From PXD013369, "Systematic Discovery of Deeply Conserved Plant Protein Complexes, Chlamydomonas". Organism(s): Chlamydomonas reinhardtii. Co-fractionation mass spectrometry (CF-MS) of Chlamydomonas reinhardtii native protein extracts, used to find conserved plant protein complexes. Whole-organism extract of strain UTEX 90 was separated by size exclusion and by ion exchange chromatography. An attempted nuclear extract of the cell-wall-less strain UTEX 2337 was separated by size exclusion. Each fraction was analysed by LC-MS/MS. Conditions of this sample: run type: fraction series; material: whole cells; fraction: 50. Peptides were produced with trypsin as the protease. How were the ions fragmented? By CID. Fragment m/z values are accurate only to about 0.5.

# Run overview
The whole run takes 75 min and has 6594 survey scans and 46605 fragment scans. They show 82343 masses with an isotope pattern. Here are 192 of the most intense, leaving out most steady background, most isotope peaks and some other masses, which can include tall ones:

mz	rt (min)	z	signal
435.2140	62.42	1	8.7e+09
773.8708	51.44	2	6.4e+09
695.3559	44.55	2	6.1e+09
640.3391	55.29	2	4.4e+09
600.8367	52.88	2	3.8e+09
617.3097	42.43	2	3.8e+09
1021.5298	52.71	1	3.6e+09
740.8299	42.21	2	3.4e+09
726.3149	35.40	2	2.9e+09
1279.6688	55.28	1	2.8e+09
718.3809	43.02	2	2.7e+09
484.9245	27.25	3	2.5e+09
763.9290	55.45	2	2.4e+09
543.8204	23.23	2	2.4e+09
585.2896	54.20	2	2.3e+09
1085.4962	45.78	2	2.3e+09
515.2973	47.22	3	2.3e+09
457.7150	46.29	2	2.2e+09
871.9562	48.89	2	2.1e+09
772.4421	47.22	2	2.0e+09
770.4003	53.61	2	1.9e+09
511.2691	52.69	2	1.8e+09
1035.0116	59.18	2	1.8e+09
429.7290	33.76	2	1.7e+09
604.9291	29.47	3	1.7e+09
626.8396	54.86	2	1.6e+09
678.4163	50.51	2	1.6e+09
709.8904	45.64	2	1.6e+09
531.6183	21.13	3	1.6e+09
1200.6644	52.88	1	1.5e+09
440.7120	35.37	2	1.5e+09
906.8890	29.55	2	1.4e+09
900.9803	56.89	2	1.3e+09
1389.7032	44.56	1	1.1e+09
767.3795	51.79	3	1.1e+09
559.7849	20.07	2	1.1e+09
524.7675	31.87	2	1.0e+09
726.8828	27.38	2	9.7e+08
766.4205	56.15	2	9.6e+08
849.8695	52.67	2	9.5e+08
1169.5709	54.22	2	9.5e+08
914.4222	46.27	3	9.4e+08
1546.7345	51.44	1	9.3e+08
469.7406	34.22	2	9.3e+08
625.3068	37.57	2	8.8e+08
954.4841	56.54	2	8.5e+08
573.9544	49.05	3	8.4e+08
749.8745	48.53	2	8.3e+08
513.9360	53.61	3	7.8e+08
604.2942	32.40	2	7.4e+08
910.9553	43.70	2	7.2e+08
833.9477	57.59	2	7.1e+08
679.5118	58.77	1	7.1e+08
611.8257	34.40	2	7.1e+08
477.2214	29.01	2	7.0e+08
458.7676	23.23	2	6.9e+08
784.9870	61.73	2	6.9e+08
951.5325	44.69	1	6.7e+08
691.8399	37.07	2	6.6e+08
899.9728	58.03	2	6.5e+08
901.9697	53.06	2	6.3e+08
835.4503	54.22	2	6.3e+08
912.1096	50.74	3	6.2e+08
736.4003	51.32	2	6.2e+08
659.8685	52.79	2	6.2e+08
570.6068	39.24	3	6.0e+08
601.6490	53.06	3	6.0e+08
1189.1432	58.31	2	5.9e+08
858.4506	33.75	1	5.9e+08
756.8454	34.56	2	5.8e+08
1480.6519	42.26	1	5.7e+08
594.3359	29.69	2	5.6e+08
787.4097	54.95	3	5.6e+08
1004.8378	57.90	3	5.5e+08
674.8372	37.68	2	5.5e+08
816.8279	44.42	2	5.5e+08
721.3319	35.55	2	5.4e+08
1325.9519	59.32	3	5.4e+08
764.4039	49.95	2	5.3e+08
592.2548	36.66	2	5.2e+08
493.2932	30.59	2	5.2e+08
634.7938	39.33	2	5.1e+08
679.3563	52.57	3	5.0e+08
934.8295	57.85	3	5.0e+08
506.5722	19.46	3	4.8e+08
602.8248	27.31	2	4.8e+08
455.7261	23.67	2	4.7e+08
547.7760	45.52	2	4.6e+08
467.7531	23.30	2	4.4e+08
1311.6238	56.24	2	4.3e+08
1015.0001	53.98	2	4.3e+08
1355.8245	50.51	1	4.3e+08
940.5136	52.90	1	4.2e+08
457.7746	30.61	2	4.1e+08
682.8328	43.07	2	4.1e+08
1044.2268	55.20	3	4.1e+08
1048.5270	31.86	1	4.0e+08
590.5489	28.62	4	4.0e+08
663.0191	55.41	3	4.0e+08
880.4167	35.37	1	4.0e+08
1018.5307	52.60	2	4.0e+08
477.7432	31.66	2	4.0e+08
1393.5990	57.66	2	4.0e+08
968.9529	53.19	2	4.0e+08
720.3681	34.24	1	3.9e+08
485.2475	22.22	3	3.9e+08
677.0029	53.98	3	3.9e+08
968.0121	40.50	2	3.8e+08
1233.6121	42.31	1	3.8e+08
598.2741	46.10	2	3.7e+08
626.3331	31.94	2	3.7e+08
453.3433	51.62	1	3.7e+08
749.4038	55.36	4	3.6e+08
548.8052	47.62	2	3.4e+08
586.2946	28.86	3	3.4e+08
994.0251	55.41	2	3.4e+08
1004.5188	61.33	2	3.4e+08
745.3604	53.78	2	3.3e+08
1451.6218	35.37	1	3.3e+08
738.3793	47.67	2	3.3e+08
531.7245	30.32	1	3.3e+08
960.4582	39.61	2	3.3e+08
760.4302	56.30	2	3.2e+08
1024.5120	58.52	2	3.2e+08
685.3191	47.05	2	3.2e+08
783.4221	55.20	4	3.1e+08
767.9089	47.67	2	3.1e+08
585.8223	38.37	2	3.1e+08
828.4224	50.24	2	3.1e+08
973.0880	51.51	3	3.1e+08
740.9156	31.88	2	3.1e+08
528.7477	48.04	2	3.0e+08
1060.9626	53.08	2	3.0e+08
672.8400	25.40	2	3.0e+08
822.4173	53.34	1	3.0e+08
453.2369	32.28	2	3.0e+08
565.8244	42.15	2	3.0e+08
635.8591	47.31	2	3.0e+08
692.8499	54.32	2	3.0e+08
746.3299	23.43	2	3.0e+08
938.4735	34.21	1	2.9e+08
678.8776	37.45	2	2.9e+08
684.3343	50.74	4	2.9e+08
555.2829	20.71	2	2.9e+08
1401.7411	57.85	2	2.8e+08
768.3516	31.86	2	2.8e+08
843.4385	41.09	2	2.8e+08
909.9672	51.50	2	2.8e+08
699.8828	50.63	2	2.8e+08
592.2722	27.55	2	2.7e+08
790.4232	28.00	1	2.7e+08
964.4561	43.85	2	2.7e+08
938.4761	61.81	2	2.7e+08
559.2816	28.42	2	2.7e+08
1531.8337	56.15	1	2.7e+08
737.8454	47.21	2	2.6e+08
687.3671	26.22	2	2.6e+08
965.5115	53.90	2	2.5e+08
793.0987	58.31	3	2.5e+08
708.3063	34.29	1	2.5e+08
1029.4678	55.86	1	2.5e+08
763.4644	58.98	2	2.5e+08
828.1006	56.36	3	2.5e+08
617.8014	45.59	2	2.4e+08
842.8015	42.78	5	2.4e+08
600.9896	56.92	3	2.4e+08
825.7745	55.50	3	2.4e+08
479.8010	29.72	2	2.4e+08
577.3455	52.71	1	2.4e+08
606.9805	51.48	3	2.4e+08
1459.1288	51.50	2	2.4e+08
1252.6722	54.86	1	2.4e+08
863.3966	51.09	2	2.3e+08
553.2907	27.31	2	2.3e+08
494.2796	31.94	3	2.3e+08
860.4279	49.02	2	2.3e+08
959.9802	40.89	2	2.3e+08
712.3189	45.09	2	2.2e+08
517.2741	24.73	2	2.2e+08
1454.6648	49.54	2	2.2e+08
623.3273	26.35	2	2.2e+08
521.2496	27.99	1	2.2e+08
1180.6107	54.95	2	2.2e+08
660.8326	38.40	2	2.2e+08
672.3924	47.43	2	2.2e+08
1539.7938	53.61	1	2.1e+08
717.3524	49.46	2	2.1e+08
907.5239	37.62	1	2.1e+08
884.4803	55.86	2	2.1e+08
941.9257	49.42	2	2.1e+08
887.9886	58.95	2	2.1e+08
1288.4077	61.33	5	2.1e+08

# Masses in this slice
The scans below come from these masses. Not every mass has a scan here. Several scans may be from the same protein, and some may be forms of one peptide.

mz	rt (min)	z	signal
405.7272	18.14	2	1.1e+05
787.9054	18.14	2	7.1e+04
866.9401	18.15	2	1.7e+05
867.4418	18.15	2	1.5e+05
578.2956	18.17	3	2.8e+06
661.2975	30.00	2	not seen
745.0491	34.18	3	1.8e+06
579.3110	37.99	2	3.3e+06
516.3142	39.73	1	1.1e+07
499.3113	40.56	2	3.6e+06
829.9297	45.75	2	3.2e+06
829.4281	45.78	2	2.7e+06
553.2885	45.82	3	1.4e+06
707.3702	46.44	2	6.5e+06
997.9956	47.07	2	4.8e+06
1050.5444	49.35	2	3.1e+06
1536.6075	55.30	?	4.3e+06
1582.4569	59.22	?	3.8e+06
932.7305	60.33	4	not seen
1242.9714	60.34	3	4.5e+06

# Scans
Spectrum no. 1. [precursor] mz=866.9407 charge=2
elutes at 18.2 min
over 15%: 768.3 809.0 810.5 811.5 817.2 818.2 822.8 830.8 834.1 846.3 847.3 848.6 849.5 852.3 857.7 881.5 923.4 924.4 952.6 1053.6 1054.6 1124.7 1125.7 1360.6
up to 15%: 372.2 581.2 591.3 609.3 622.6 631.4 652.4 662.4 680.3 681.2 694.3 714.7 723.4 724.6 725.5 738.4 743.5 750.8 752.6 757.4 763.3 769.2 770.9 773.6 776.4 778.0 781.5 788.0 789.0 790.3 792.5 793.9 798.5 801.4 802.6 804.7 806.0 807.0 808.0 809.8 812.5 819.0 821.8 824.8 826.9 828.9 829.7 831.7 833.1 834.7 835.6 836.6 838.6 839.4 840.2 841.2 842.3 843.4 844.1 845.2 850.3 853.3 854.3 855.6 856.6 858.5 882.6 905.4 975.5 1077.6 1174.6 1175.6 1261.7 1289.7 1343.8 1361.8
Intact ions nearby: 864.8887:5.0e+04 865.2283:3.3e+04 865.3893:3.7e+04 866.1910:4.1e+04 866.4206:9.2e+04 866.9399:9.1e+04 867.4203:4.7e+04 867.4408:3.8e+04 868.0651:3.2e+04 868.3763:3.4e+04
Likeliest peptide: ASAGGAGHATAAPPEVAAAR
Confidence: 99%
Ions assigned:
810.5 y8
881.5 y9
952.6 y10
1053.6 y11
1124.7 y12
1261.7 y13
631.4 y13^2
752.6 y17^2
788.0 y18^2
609.3 b8
680.3 b9
781.5 b10
852.3 b11
923.4 b12
792.5 y8-H2O
591.3 b8-H2O
662.4 b9-H2O
763.3 b10-H2O
905.4 b12-H2O
581.2 a8
652.4 a9
857.7 precursor-H2O^2
811.5 y8 iso1
853.3 b11 iso1
882.6 y9 iso1
924.4 b12 iso1
1054.6 y11 iso1
1125.7 y12 iso1

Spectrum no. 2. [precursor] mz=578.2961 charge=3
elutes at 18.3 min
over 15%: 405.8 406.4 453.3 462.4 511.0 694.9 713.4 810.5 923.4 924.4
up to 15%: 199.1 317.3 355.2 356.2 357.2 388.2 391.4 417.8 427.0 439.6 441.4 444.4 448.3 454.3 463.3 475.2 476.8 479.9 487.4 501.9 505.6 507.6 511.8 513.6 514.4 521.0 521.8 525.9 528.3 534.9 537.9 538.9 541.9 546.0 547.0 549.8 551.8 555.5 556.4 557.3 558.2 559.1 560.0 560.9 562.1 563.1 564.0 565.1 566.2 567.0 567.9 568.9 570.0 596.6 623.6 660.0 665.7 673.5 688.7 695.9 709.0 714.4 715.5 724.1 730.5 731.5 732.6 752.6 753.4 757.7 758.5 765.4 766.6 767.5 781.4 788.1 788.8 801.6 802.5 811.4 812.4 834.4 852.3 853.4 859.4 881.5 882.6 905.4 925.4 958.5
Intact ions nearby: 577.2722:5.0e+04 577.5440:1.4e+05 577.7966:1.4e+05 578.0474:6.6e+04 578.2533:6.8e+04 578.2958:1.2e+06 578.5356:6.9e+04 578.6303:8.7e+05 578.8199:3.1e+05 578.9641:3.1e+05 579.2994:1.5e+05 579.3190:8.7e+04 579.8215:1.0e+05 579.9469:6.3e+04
The same neutral mass as scan 1, at another charge and at about the same time. The peaks in common include scan 1's b10, b11, b12, y8, y17^2 and y18^2.
Likeliest peptide: ASAGGAGHATAAPPEVAAAR
Confidence: 99%
Ions assigned:
388.2 y4
487.4 y5
713.4 y7
810.5 y8
405.8 y8^2
660.0 y14^2
724.1 y16^2
752.6 y17^2
788.1 y18^2
781.4 b10
852.3 b11
427.0 b11^2
923.4 b12
462.4 b12^2
511.0 b13^2
453.3 b12-H2O^2
714.4 y7 iso1
811.4 y8 iso1
853.4 b11 iso1
924.4 b12 iso1

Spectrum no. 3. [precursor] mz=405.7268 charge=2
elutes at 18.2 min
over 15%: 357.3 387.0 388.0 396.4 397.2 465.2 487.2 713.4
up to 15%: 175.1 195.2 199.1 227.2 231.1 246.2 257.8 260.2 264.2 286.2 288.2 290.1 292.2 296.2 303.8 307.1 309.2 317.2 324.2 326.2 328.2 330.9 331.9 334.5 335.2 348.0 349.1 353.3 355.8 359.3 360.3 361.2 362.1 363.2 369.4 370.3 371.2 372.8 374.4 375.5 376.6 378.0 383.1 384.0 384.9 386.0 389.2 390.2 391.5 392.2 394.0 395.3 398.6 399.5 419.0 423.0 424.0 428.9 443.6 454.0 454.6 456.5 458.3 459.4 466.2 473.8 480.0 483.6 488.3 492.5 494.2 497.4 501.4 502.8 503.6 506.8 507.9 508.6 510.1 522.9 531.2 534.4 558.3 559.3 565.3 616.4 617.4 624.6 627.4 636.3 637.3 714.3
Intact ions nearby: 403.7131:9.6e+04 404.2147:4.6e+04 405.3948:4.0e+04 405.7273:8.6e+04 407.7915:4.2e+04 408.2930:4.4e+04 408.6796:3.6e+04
Compared with scan 2, the neutral mass is about 922.43 Da lighter. The two peak together, so the shorter may have broken off the longer in the ion source. Shared peaks include that scan's y4, y5 and y7.
Likeliest peptide: PPEVAAAR
Confidence: 99%
Ions assigned:
175.1 y1
317.2 y3
388.0 y4
487.2 y5
616.4 y6
713.4 y7
357.3 y7^2
324.2 b3
494.2 b5
636.3 b7
396.4 precursor-H2O^2
389.2 y4 iso1
488.3 y5 iso1
617.4 y6 iso1
714.3 y7 iso1

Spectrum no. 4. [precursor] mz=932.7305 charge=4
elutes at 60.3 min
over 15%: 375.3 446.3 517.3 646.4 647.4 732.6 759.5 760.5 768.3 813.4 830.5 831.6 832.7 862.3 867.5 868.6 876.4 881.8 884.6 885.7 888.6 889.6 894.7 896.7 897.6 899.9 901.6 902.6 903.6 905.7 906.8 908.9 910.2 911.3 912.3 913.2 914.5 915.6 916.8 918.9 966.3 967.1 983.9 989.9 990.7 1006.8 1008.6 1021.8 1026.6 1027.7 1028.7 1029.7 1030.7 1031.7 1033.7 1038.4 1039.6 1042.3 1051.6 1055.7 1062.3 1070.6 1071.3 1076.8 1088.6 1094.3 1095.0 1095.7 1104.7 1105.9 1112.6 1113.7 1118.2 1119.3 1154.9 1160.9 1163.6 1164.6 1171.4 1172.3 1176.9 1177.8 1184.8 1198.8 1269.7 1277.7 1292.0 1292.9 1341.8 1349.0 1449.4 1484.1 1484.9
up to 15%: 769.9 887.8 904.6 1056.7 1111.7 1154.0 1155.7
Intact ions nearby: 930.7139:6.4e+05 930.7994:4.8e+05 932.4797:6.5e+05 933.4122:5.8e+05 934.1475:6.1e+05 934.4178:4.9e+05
Likeliest peptide: TIVTQAEGLDAVAAENEQLKGSVEELQAALEAAEAR isolated at M+3
Confidence: 95%
Ions assigned:
375.3 y3
446.3 y4
517.3 y5
646.4 y6
759.5 y7
830.5 y8
901.6 y9
1029.7 y10
1198.8 b12
1269.7 b13
1349.0 b26^2
1484.1 b29^2
884.6 y9-NH3
647.4 y6 iso1
760.5 y7 iso1
831.6 y8 iso1
902.6 y9 iso1
1030.7 y10 iso1

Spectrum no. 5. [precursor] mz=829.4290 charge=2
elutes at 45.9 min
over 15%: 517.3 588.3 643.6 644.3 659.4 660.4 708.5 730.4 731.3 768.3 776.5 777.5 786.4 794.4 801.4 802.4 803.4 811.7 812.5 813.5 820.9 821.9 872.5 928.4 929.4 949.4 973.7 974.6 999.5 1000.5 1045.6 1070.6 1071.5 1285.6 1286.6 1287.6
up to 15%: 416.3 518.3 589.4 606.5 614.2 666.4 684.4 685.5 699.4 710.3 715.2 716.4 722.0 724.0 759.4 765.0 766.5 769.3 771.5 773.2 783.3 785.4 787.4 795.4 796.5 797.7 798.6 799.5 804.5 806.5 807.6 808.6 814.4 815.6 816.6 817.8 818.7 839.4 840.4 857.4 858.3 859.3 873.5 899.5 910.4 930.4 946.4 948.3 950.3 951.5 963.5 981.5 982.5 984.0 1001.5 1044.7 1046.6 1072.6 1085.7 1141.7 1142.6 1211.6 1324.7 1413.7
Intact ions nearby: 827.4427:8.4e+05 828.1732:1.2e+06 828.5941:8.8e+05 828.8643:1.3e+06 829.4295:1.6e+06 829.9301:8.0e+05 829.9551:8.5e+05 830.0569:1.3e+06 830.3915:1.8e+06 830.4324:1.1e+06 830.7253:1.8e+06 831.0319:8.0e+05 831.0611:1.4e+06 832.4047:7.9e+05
Likeliest peptide: AAAEEAAATAAAAATVAAR
Confidence: 99%
Ions assigned:
416.3 y4
517.3 y5
588.3 y6
659.4 y7
730.4 y8
801.4 y9
872.5 y10
973.7 y11
1044.7 y12
614.2 b7
786.4 b9
857.4 b10
928.4 b11
999.5 b12
1070.6 b13
768.3 b9-H2O
839.4 b10-H2O
910.4 b11-H2O
981.5 b12-H2O
589.4 y6 iso1

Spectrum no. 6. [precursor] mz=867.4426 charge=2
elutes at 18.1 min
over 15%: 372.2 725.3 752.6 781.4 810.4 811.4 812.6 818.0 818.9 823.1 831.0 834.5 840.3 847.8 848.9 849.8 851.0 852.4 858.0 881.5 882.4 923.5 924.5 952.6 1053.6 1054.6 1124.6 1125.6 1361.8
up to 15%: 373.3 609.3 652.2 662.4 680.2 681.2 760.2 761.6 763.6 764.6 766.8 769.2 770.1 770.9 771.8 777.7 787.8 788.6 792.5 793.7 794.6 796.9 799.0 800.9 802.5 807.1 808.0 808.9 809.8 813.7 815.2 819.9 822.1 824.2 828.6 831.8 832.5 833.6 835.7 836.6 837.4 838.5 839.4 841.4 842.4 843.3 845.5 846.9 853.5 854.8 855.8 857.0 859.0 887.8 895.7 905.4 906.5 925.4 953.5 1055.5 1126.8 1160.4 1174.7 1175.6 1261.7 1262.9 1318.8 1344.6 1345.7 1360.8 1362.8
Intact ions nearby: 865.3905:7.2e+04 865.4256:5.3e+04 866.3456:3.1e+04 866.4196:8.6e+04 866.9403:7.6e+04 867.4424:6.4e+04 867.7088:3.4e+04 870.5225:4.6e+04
Likeliest peptide: ASAGGAGHATAAPPEVAAAR isolated at M+1
Confidence: 99%
Ions assigned:
810.4 y8
881.5 y9
952.6 y10
1053.6 y11
1124.6 y12
1261.7 y13
1318.8 y14
752.6 y17^2
609.3 b8
680.2 b9
781.4 b10
852.4 b11
923.5 b12
1345.7 b16
792.5 y8-H2O
662.4 b9-H2O
905.4 b12-H2O
858.0 precursor-H2O^2
681.2 b9 iso1
811.4 y8 iso1
853.5 b11 iso1
882.4 y9 iso1
906.5 b12-H2O iso1
924.5 b12 iso1
953.5 y10 iso1
1054.6 y11 iso1
1125.6 y12 iso1

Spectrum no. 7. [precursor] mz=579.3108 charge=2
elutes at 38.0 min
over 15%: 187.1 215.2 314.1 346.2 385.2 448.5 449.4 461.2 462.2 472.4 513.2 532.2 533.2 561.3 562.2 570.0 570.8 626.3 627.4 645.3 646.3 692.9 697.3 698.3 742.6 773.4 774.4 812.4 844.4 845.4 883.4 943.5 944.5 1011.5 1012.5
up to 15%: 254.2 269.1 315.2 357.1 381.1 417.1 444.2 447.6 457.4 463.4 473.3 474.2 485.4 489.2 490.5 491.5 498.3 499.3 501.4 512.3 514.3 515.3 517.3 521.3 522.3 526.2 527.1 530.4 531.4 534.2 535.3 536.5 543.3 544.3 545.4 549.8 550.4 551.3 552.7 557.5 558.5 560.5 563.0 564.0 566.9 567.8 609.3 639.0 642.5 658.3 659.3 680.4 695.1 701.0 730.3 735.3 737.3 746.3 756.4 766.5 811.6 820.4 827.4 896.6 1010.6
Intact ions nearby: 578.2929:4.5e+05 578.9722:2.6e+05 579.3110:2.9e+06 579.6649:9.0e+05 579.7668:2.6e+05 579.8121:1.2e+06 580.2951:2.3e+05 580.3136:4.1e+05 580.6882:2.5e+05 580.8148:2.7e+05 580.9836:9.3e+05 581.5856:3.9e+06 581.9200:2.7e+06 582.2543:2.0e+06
Likeliest peptide: DVVAQLADAQK
Confidence: 99%
Ions assigned:
346.2 y3
461.2 y4
532.2 y5
645.3 y6
773.4 y7
844.4 y8
943.5 y9
472.4 y9^2
215.2 b2
314.1 b3
385.2 b4
513.2 b5
626.3 b6
697.3 b7
812.4 b8
883.4 b9
1011.5 b10
444.2 y4-NH3
756.4 y7-NH3
827.4 y8-NH3
609.3 b6-NH3
187.1 a2
357.1 a4
570.0 precursor-H2O^2
462.2 y4 iso1
533.2 y5 iso1
627.4 b6 iso1
646.3 y6 iso1
698.3 b7 iso1
774.4 y7 iso1
845.4 y8 iso1
944.5 y9 iso1
1012.5 b10 iso1

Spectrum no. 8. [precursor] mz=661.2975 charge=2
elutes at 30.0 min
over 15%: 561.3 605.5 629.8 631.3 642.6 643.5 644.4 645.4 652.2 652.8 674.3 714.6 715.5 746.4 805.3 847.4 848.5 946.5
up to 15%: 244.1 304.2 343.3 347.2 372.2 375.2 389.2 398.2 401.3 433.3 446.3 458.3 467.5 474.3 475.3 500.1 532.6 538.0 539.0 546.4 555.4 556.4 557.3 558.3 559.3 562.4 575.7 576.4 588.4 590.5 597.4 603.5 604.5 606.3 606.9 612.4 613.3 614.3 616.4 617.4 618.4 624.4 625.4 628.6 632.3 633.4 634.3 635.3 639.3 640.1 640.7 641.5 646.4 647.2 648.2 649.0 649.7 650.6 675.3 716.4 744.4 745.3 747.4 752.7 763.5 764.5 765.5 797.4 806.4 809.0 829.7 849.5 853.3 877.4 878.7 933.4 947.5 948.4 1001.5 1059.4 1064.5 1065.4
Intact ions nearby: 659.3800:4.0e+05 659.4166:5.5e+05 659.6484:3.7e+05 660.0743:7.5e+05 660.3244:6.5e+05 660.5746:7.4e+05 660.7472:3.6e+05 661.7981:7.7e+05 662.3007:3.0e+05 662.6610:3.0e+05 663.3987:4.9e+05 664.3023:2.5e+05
Likeliest peptide: QEMQMLQEER
Confidence: 99%
Ions assigned:
304.2 y2
433.3 y3
561.3 y4
674.3 y5
805.3 y6
933.4 y7
1064.5 y8
389.2 b3
372.2 b3-NH3
500.1 b4-NH3
631.3 b5-NH3
744.4 b6-NH3
1001.5 b8-NH3
652.2 precursor-H2O^2
562.4 y4 iso1
632.3 b5-NH3 iso1
675.3 y5 iso1
745.3 b6-NH3 iso1
806.4 y6 iso1
1065.4 y8 iso1

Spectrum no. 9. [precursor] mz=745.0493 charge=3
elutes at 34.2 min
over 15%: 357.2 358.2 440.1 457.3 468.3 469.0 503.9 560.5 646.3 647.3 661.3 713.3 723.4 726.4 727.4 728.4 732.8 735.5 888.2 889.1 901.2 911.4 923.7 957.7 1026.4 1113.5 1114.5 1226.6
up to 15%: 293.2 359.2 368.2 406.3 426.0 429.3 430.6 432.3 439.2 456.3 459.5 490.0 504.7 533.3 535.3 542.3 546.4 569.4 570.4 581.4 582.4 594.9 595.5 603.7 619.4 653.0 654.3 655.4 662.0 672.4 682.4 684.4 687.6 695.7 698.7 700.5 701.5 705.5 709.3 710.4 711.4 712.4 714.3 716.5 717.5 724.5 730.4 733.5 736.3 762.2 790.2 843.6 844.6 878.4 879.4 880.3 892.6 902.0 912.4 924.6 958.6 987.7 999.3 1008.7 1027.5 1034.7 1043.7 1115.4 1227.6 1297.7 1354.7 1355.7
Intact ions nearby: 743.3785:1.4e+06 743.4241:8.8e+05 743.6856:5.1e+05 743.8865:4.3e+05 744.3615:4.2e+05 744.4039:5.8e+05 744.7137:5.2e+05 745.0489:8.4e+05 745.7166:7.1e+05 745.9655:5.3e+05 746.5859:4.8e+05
Likeliest peptide: LRAELASHGALSDSNYDITAK isolated at M+1
Confidence: 99%
Ions assigned:
432.3 y4
710.4 y6
911.4 y8
1026.4 y9
1113.5 y10
1226.6 y11
1297.7 y12
1354.7 y13
790.2 y15^2
654.3 b6
878.4 b8
468.3 b9^2
503.9 b10^2
560.5 b11^2
661.3 b13^2
762.2 b15^2
843.6 b16^2
901.2 b17^2
957.7 b18^2
1043.7 b20^2
723.4 b7-H2O
1034.7 b20-H2O^2
724.5 b7-H2O iso1
879.4 b8 iso1
912.4 y8 iso1
1027.5 y9 iso1
1114.5 y10 iso1
1227.6 y11 iso1
1355.7 y13 iso1

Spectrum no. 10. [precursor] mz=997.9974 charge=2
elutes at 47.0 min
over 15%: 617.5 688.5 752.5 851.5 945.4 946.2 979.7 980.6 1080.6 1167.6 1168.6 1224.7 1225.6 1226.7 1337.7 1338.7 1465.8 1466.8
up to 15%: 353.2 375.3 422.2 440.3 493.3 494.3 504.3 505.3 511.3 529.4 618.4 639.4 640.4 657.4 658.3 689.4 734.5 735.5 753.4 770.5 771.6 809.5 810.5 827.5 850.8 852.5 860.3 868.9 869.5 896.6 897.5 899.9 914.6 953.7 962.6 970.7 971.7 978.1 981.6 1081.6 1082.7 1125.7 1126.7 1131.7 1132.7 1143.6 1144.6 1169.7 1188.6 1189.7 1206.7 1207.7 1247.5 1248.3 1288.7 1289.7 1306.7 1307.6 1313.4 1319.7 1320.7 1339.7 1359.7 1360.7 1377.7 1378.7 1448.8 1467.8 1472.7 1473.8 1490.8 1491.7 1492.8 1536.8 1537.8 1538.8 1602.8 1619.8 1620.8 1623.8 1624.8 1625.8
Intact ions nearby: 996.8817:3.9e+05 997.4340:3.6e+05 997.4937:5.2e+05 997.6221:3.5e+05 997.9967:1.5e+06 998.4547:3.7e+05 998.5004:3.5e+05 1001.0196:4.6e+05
Likeliest peptide: EQLSAQLGSTQYALEEAR isolated at M+1
Confidence: 99%
Ions assigned:
375.3 y3
504.3 y4
617.5 y5
688.5 y6
851.5 y7
979.7 y8
1080.6 y9
1167.6 y10
1224.7 y11
1337.7 y12
1465.8 y13
1536.8 y14
1623.8 y15
529.4 b5
657.4 b6
770.5 b7
827.5 b8
914.6 b9
1143.6 b11
1306.7 b12
1377.7 b13
1490.8 b14
1206.7 y11-H2O
1319.7 y12-H2O
1320.7 y12-NH3
1448.8 y13-NH3
353.2 b3-H2O
440.3 b4-H2O
511.3 b5-H2O
639.4 b6-H2O
752.5 b7-H2O
809.5 b8-H2O
896.6 b9-H2O
1125.7 b11-H2O
1288.7 b12-H2O
1359.7 b13-H2O
1472.7 b14-H2O
1473.8 b14-NH3
1602.8 b15-NH3
505.3 y4 iso1
618.4 y5 iso1
658.3 b6 iso1
689.4 y6 iso1
771.6 b7 iso1
852.5 y7 iso1
980.6 y8 iso1
1081.6 y9 iso1
1144.6 b11 iso1
1168.6 y10 iso1
1225.6 y11 iso1
1307.6 b12 iso1
1338.7 y12 iso1
1378.7 b13 iso1
1466.8 y13 iso1
1491.7 b14 iso1
1537.8 y14 iso1
1624.8 y15 iso1

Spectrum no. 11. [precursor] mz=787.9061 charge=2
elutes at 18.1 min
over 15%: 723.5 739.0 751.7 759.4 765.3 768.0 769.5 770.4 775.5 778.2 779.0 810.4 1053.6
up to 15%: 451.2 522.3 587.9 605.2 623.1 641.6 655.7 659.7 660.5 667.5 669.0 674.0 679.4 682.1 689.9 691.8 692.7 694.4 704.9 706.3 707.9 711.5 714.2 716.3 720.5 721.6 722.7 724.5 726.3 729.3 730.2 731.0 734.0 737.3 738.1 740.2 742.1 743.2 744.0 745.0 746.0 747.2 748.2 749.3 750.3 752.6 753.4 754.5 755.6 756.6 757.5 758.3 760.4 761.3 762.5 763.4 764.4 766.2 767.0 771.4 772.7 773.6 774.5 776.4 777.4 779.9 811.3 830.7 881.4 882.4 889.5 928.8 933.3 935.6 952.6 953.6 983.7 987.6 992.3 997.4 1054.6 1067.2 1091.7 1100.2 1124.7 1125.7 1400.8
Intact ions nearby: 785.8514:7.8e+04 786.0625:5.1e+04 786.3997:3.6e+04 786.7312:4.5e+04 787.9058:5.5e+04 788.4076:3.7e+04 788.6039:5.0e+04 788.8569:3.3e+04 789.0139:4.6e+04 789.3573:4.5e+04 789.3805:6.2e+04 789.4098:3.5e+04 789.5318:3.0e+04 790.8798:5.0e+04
Against scan 2, this peptide measures about 158.07 Da lighter. The two peak together, so the shorter may have broken off the longer in the ion source. The peaks in common include scan 2's y8. Moved by the same mass: scan 2's b11 to 694.4 (b9 here), b12 to 765.3 (b10 here).
Likeliest peptide: AGGAGHATAAPPEVAAAR
Confidence: 99%
Ions assigned:
810.4 y8
881.4 y9
952.6 y10
1053.6 y11
1124.7 y12
451.2 b6
522.3 b7
694.4 b9
765.3 b10
1400.8 b17
605.2 b8-H2O
737.3 a10
779.0 precursor-H2O^2
766.2 b10 iso1
811.3 y8 iso1
882.4 y9 iso1
953.6 y10 iso1
1054.6 y11 iso1
1125.7 y12 iso1

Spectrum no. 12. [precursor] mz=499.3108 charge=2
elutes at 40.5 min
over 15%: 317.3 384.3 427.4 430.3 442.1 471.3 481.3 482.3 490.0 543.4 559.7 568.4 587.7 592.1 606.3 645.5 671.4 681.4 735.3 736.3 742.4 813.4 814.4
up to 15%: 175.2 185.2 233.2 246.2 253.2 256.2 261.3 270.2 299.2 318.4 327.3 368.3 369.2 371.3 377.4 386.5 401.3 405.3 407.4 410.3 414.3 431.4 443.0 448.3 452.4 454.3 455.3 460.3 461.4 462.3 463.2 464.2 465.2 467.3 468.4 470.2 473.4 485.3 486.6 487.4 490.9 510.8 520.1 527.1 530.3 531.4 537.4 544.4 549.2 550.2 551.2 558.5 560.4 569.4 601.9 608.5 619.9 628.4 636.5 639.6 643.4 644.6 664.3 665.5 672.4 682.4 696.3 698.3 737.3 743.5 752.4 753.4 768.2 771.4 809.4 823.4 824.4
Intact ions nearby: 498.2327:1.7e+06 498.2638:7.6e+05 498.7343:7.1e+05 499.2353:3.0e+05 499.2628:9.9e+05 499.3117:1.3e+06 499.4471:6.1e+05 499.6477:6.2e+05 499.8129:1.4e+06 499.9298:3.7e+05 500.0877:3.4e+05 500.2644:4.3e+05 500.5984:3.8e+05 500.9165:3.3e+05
Likeliest peptide: ALAAQLLAAR
Confidence: 99%
Ions assigned:
175.2 y1
246.2 y2
317.3 y3
430.3 y4
543.4 y5
671.4 y6
742.4 y7
813.4 y8
407.4 y8^2
185.2 b2
256.2 b3
327.3 b4
455.3 b5
568.4 b6
681.4 b7
752.4 b8
823.4 b9
664.3 b7-NH3
490.0 precursor-H2O^2
431.4 y4 iso1
544.4 y5 iso1
569.4 b6 iso1
672.4 y6 iso1
682.4 b7 iso1
743.5 y7 iso1
753.4 b8 iso1
814.4 y8 iso1
824.4 b9 iso1

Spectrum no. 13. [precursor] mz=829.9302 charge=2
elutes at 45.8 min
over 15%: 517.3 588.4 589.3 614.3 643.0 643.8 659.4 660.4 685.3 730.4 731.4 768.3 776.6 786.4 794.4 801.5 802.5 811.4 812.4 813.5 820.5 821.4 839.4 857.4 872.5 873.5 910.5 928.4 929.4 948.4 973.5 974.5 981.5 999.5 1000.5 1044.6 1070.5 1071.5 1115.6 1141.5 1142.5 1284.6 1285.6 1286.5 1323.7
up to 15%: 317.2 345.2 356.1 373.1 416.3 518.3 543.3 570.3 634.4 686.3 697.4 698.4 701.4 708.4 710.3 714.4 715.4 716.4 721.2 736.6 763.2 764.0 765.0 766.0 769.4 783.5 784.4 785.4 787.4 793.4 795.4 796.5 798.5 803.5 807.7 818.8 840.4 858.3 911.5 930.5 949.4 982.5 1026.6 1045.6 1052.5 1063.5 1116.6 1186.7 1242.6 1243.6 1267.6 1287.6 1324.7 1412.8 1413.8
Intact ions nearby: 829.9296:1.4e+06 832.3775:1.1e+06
Likeliest peptide: AAAEEAAATAAAAATVAAR isolated at M+1
Confidence: 99%
Ions assigned:
317.2 y3
416.3 y4
517.3 y5
588.4 y6
659.4 y7
730.4 y8
801.5 y9
872.5 y10
973.5 y11
1044.6 y12
1115.6 y13
1186.7 y14
543.3 b6
614.3 b7
685.3 b8
786.4 b9
857.4 b10
928.4 b11
999.5 b12
1070.5 b13
1141.5 b14
1242.6 b15
1412.8 b17
570.3 y6-H2O
1026.6 y12-H2O
768.3 b9-H2O
839.4 b10-H2O
910.5 b11-H2O
981.5 b12-H2O
1052.5 b13-H2O
1323.7 b16-H2O
820.5 precursor-H2O^2
518.3 y5 iso1
589.3 y6 iso1
660.4 y7 iso1
686.3 b8 iso1
731.4 y8 iso1
769.4 b9-H2O iso1
787.4 b9 iso1
802.5 y9 iso1
840.4 b10-H2O iso1
858.3 b10 iso1
873.5 y10 iso1
911.5 b11-H2O iso1
929.4 b11 iso1
974.5 y11 iso1
1000.5 b12 iso1
1045.6 y12 iso1
1071.5 b13 iso1
1116.6 y13 iso1
1142.5 b14 iso1
1243.6 b15 iso1
1324.7 b16-H2O iso1
1413.8 b17 iso1

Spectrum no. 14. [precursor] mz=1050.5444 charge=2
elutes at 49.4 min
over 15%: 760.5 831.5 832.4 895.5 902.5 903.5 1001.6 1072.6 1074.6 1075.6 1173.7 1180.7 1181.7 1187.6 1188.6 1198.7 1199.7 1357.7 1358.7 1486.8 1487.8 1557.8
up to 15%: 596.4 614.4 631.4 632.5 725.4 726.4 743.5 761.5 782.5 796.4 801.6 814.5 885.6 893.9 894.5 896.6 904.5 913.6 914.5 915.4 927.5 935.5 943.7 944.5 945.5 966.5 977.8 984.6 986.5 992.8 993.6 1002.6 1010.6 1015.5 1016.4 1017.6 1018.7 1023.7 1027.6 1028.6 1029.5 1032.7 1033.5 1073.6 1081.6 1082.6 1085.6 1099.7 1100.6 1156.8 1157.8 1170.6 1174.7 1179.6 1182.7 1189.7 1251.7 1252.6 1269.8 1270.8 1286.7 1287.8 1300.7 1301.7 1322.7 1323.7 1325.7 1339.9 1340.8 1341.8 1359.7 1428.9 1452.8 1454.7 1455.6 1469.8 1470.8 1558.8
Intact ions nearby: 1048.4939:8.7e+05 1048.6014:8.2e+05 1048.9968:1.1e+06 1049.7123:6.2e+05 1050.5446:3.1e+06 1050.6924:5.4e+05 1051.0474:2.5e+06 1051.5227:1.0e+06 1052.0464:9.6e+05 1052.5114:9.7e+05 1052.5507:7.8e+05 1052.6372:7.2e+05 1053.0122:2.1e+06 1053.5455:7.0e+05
Likeliest peptide: TIVTQAEGLDAVAAENEQLK
Confidence: 99%
Ions assigned:
631.4 y5
760.5 y6
831.5 y7
902.5 y8
1001.6 y9
1072.6 y10
1187.6 y11
1300.7 y12
1357.7 y13
1486.8 y14
1557.8 y15
943.7 y18^2
614.4 b6
743.5 b7
913.6 b9
1028.6 b10
1099.7 b11
1198.7 b12
1269.8 b13
1340.8 b14
1469.8 b15
814.5 y7-NH3
984.6 y9-NH3
1170.6 y11-NH3
596.4 b6-H2O
725.4 b7-H2O
782.5 b8-H2O
895.5 b9-H2O
1010.6 b10-H2O
1081.6 b11-H2O
1180.7 b12-H2O
1251.7 b13-H2O
1322.7 b14-H2O
1452.8 b15-NH3
632.5 y5 iso1
761.5 y6 iso1
832.4 y7 iso1
903.5 y8 iso1
914.5 b9 iso1
1002.6 y9 iso1
1029.5 b10 iso1
1073.6 y10 iso1
1100.6 b11 iso1
1188.6 y11 iso1
1199.7 b12 iso1
1252.6 b13-H2O iso1
1270.8 b13 iso1
1301.7 y12 iso1
1341.8 b14 iso1
1358.7 y13 iso1
1470.8 b15 iso1
1487.8 y14 iso1
1558.8 y15 iso1

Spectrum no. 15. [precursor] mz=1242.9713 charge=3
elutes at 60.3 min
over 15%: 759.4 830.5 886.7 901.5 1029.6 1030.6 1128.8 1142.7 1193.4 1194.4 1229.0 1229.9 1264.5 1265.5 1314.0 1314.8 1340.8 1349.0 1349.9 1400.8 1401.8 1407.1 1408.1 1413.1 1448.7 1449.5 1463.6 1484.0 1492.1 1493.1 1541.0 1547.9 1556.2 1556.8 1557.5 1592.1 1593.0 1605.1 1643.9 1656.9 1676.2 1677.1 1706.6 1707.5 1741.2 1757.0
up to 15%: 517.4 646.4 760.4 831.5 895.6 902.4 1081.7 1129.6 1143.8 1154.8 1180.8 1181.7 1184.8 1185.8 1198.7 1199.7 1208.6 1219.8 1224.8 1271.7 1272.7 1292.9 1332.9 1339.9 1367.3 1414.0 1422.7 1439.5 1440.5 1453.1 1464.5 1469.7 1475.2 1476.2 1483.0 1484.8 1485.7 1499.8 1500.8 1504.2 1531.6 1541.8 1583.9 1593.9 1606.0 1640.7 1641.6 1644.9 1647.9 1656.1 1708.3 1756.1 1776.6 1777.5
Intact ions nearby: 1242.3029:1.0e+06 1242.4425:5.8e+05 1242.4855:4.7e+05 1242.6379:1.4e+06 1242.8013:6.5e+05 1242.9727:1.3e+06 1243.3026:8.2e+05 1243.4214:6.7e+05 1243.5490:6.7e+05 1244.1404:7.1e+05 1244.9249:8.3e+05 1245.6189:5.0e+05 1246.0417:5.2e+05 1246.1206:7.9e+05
Likeliest peptide: TIVTQAEGLDAVAAENEQ[+0.9840]LKGSVEELQAALEAAEAR isolated at M+1
Confidence: 45%
Not ruled out: TIVTQAEGLDAVAAEN[+0.9840]EQLKGSVEELQAALEAAEAR isolated at M+1 40%
Ions assigned (best match):
517.4 y5
646.4 y6
759.4 y7
830.5 y8
901.5 y9
1029.6 y10
1142.7 y11
1271.7 y12
1400.8 y13
1499.8 y14
1643.9 y16
886.7 y17^2
1264.5 y24^2
1314.0 y25^2
1349.9 y26^2
1407.1 y27^2
1492.1 y29^2
1556.8 y30^2
1592.1 y31^2
1706.6 y33^2
1198.7 b12
1340.8 b14
1469.7 b15
1583.9 b16
1292.9 b25^2
1448.7 b28^2
1541.0 b30^2
1741.2 b34^2
1776.6 b35^2
1184.8 y22-H2O^2
895.6 b9-H2O
1081.7 b11-H2O
1180.8 b12-H2O
1154.8 b23-H2O^2
760.4 y7 iso1
831.5 y8 iso1
902.4 y9 iso1
1030.6 y10 iso1
1143.8 y11 iso1
1181.7 b12-H2O iso1
1199.7 b12 iso1
1272.7 y12 iso1
1401.8 y13 iso1
1500.8 y14 iso1
1644.9 y16 iso1

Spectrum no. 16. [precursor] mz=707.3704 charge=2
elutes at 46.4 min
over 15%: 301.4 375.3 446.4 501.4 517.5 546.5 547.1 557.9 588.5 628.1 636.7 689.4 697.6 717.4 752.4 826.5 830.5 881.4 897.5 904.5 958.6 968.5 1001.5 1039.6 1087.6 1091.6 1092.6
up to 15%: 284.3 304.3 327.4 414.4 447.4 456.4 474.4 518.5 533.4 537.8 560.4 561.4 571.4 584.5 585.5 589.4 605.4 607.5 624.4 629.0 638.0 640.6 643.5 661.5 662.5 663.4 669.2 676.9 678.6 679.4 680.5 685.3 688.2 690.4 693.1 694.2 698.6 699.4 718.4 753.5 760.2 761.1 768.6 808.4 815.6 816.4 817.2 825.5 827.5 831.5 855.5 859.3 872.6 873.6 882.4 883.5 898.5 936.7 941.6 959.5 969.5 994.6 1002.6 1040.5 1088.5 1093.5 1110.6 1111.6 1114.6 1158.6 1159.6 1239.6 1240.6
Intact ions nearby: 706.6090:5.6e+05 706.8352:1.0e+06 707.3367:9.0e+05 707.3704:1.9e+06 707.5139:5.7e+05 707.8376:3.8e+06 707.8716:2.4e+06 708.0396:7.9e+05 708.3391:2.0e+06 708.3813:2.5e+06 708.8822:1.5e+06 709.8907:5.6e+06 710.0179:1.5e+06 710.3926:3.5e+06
Likeliest peptide: AALAEQLEAAAAER
Confidence: 99%
Ions assigned:
304.3 y2
375.3 y3
446.4 y4
517.5 y5
588.5 y6
717.4 y7
830.5 y8
958.6 y9
1087.6 y10
1158.6 y11
636.7 y12^2
327.4 b4
456.4 b5
584.5 b6
697.6 b7
826.5 b8
897.5 b9
968.5 b10
1039.6 b11
1110.6 b12
1239.6 b13
941.6 y9-NH3
679.4 b7-H2O
680.5 b7-NH3
808.4 b8-H2O
447.4 y4 iso1
518.5 y5 iso1
585.5 b6 iso1
589.4 y6 iso1
718.4 y7 iso1
827.5 b8 iso1
831.5 y8 iso1
898.5 b9 iso1
959.5 y9 iso1
969.5 b10 iso1
1040.5 b11 iso1
1088.5 y10 iso1
1111.6 b12 iso1
1159.6 y11 iso1

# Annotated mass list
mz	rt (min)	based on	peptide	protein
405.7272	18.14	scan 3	PPEVAAAR	Uncharacterized protein (A0A2K3D4C3)
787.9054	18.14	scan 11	AGGAGHATAAPPEVAAAR	Uncharacterized protein (A0A2K3D4C3)
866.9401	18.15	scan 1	ASAGGAGHATAAPPEVAAAR	Uncharacterized protein (A0A2K3D4C3)
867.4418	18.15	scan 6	ASAGGAGHATAAPPEVAAAR isolated at M+1	Uncharacterized protein (A0A2K3D4C3)
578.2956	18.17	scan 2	ASAGGAGHATAAPPEVAAAR	Uncharacterized protein (A0A2K3D4C3)
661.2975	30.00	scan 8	QEMQMLQEER	Uncharacterized protein (A0A2K3D4C3)
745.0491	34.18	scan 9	LRAELASHGALSDSNYDITAK isolated at M+1	Uncharacterized protein (A0A2K3D4C3)
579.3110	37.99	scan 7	DVVAQLADAQK	Uncharacterized protein (A0A2K3D4C3)
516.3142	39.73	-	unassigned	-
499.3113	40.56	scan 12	ALAAQLLAAR	Uncharacterized protein (A0A2K3D4C3)
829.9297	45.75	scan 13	AAAEEAAATAAAAATVAAR isolated at M+1	Uncharacterized protein (A0A2K3D4C3)
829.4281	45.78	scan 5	AAAEEAAATAAAAATVAAR	Uncharacterized protein (A0A2K3D4C3)
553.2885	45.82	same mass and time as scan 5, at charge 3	AAAEEAAATAAAAATVAAR	Uncharacterized protein (A0A2K3D4C3)
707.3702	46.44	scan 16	AALAEQLEAAAAER	Uncharacterized protein (A0A2K3D4C3)
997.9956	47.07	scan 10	EQLSAQLGSTQYALEEAR isolated at M+1	Uncharacterized protein (A0A2K3D4C3)
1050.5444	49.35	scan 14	TIVTQAEGLDAVAAENEQLK	Uncharacterized protein (A0A2K3D4C3)
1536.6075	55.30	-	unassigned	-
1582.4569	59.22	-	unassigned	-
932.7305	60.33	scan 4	TIVTQAEGLDAVAAENEQLKGSVEELQAALEAAEAR isolated at M+3	Uncharacterized protein (A0A2K3D4C3)
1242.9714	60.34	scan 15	TIVTQAEGLDAVAAENEQ[+0.9840]LKGSVEELQAALEAAEAR isolated at M+1 (uncertain)	Uncharacterized protein (A0A2K3D4C3)

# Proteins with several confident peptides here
- Scans 1, 2, 3, 4, 5, 6, 7, 8, 9, 10, 11, 12, 13, 14, 15 and 16: 12 peptides of Uncharacterized protein (CHLRE_12g525150v5, A0A2K3D4C3). These scans cover residues 275-285, 302-315, 341-379, 418-427, 440-475, 487-504, 512-521 and 566-586 of its 670 residues.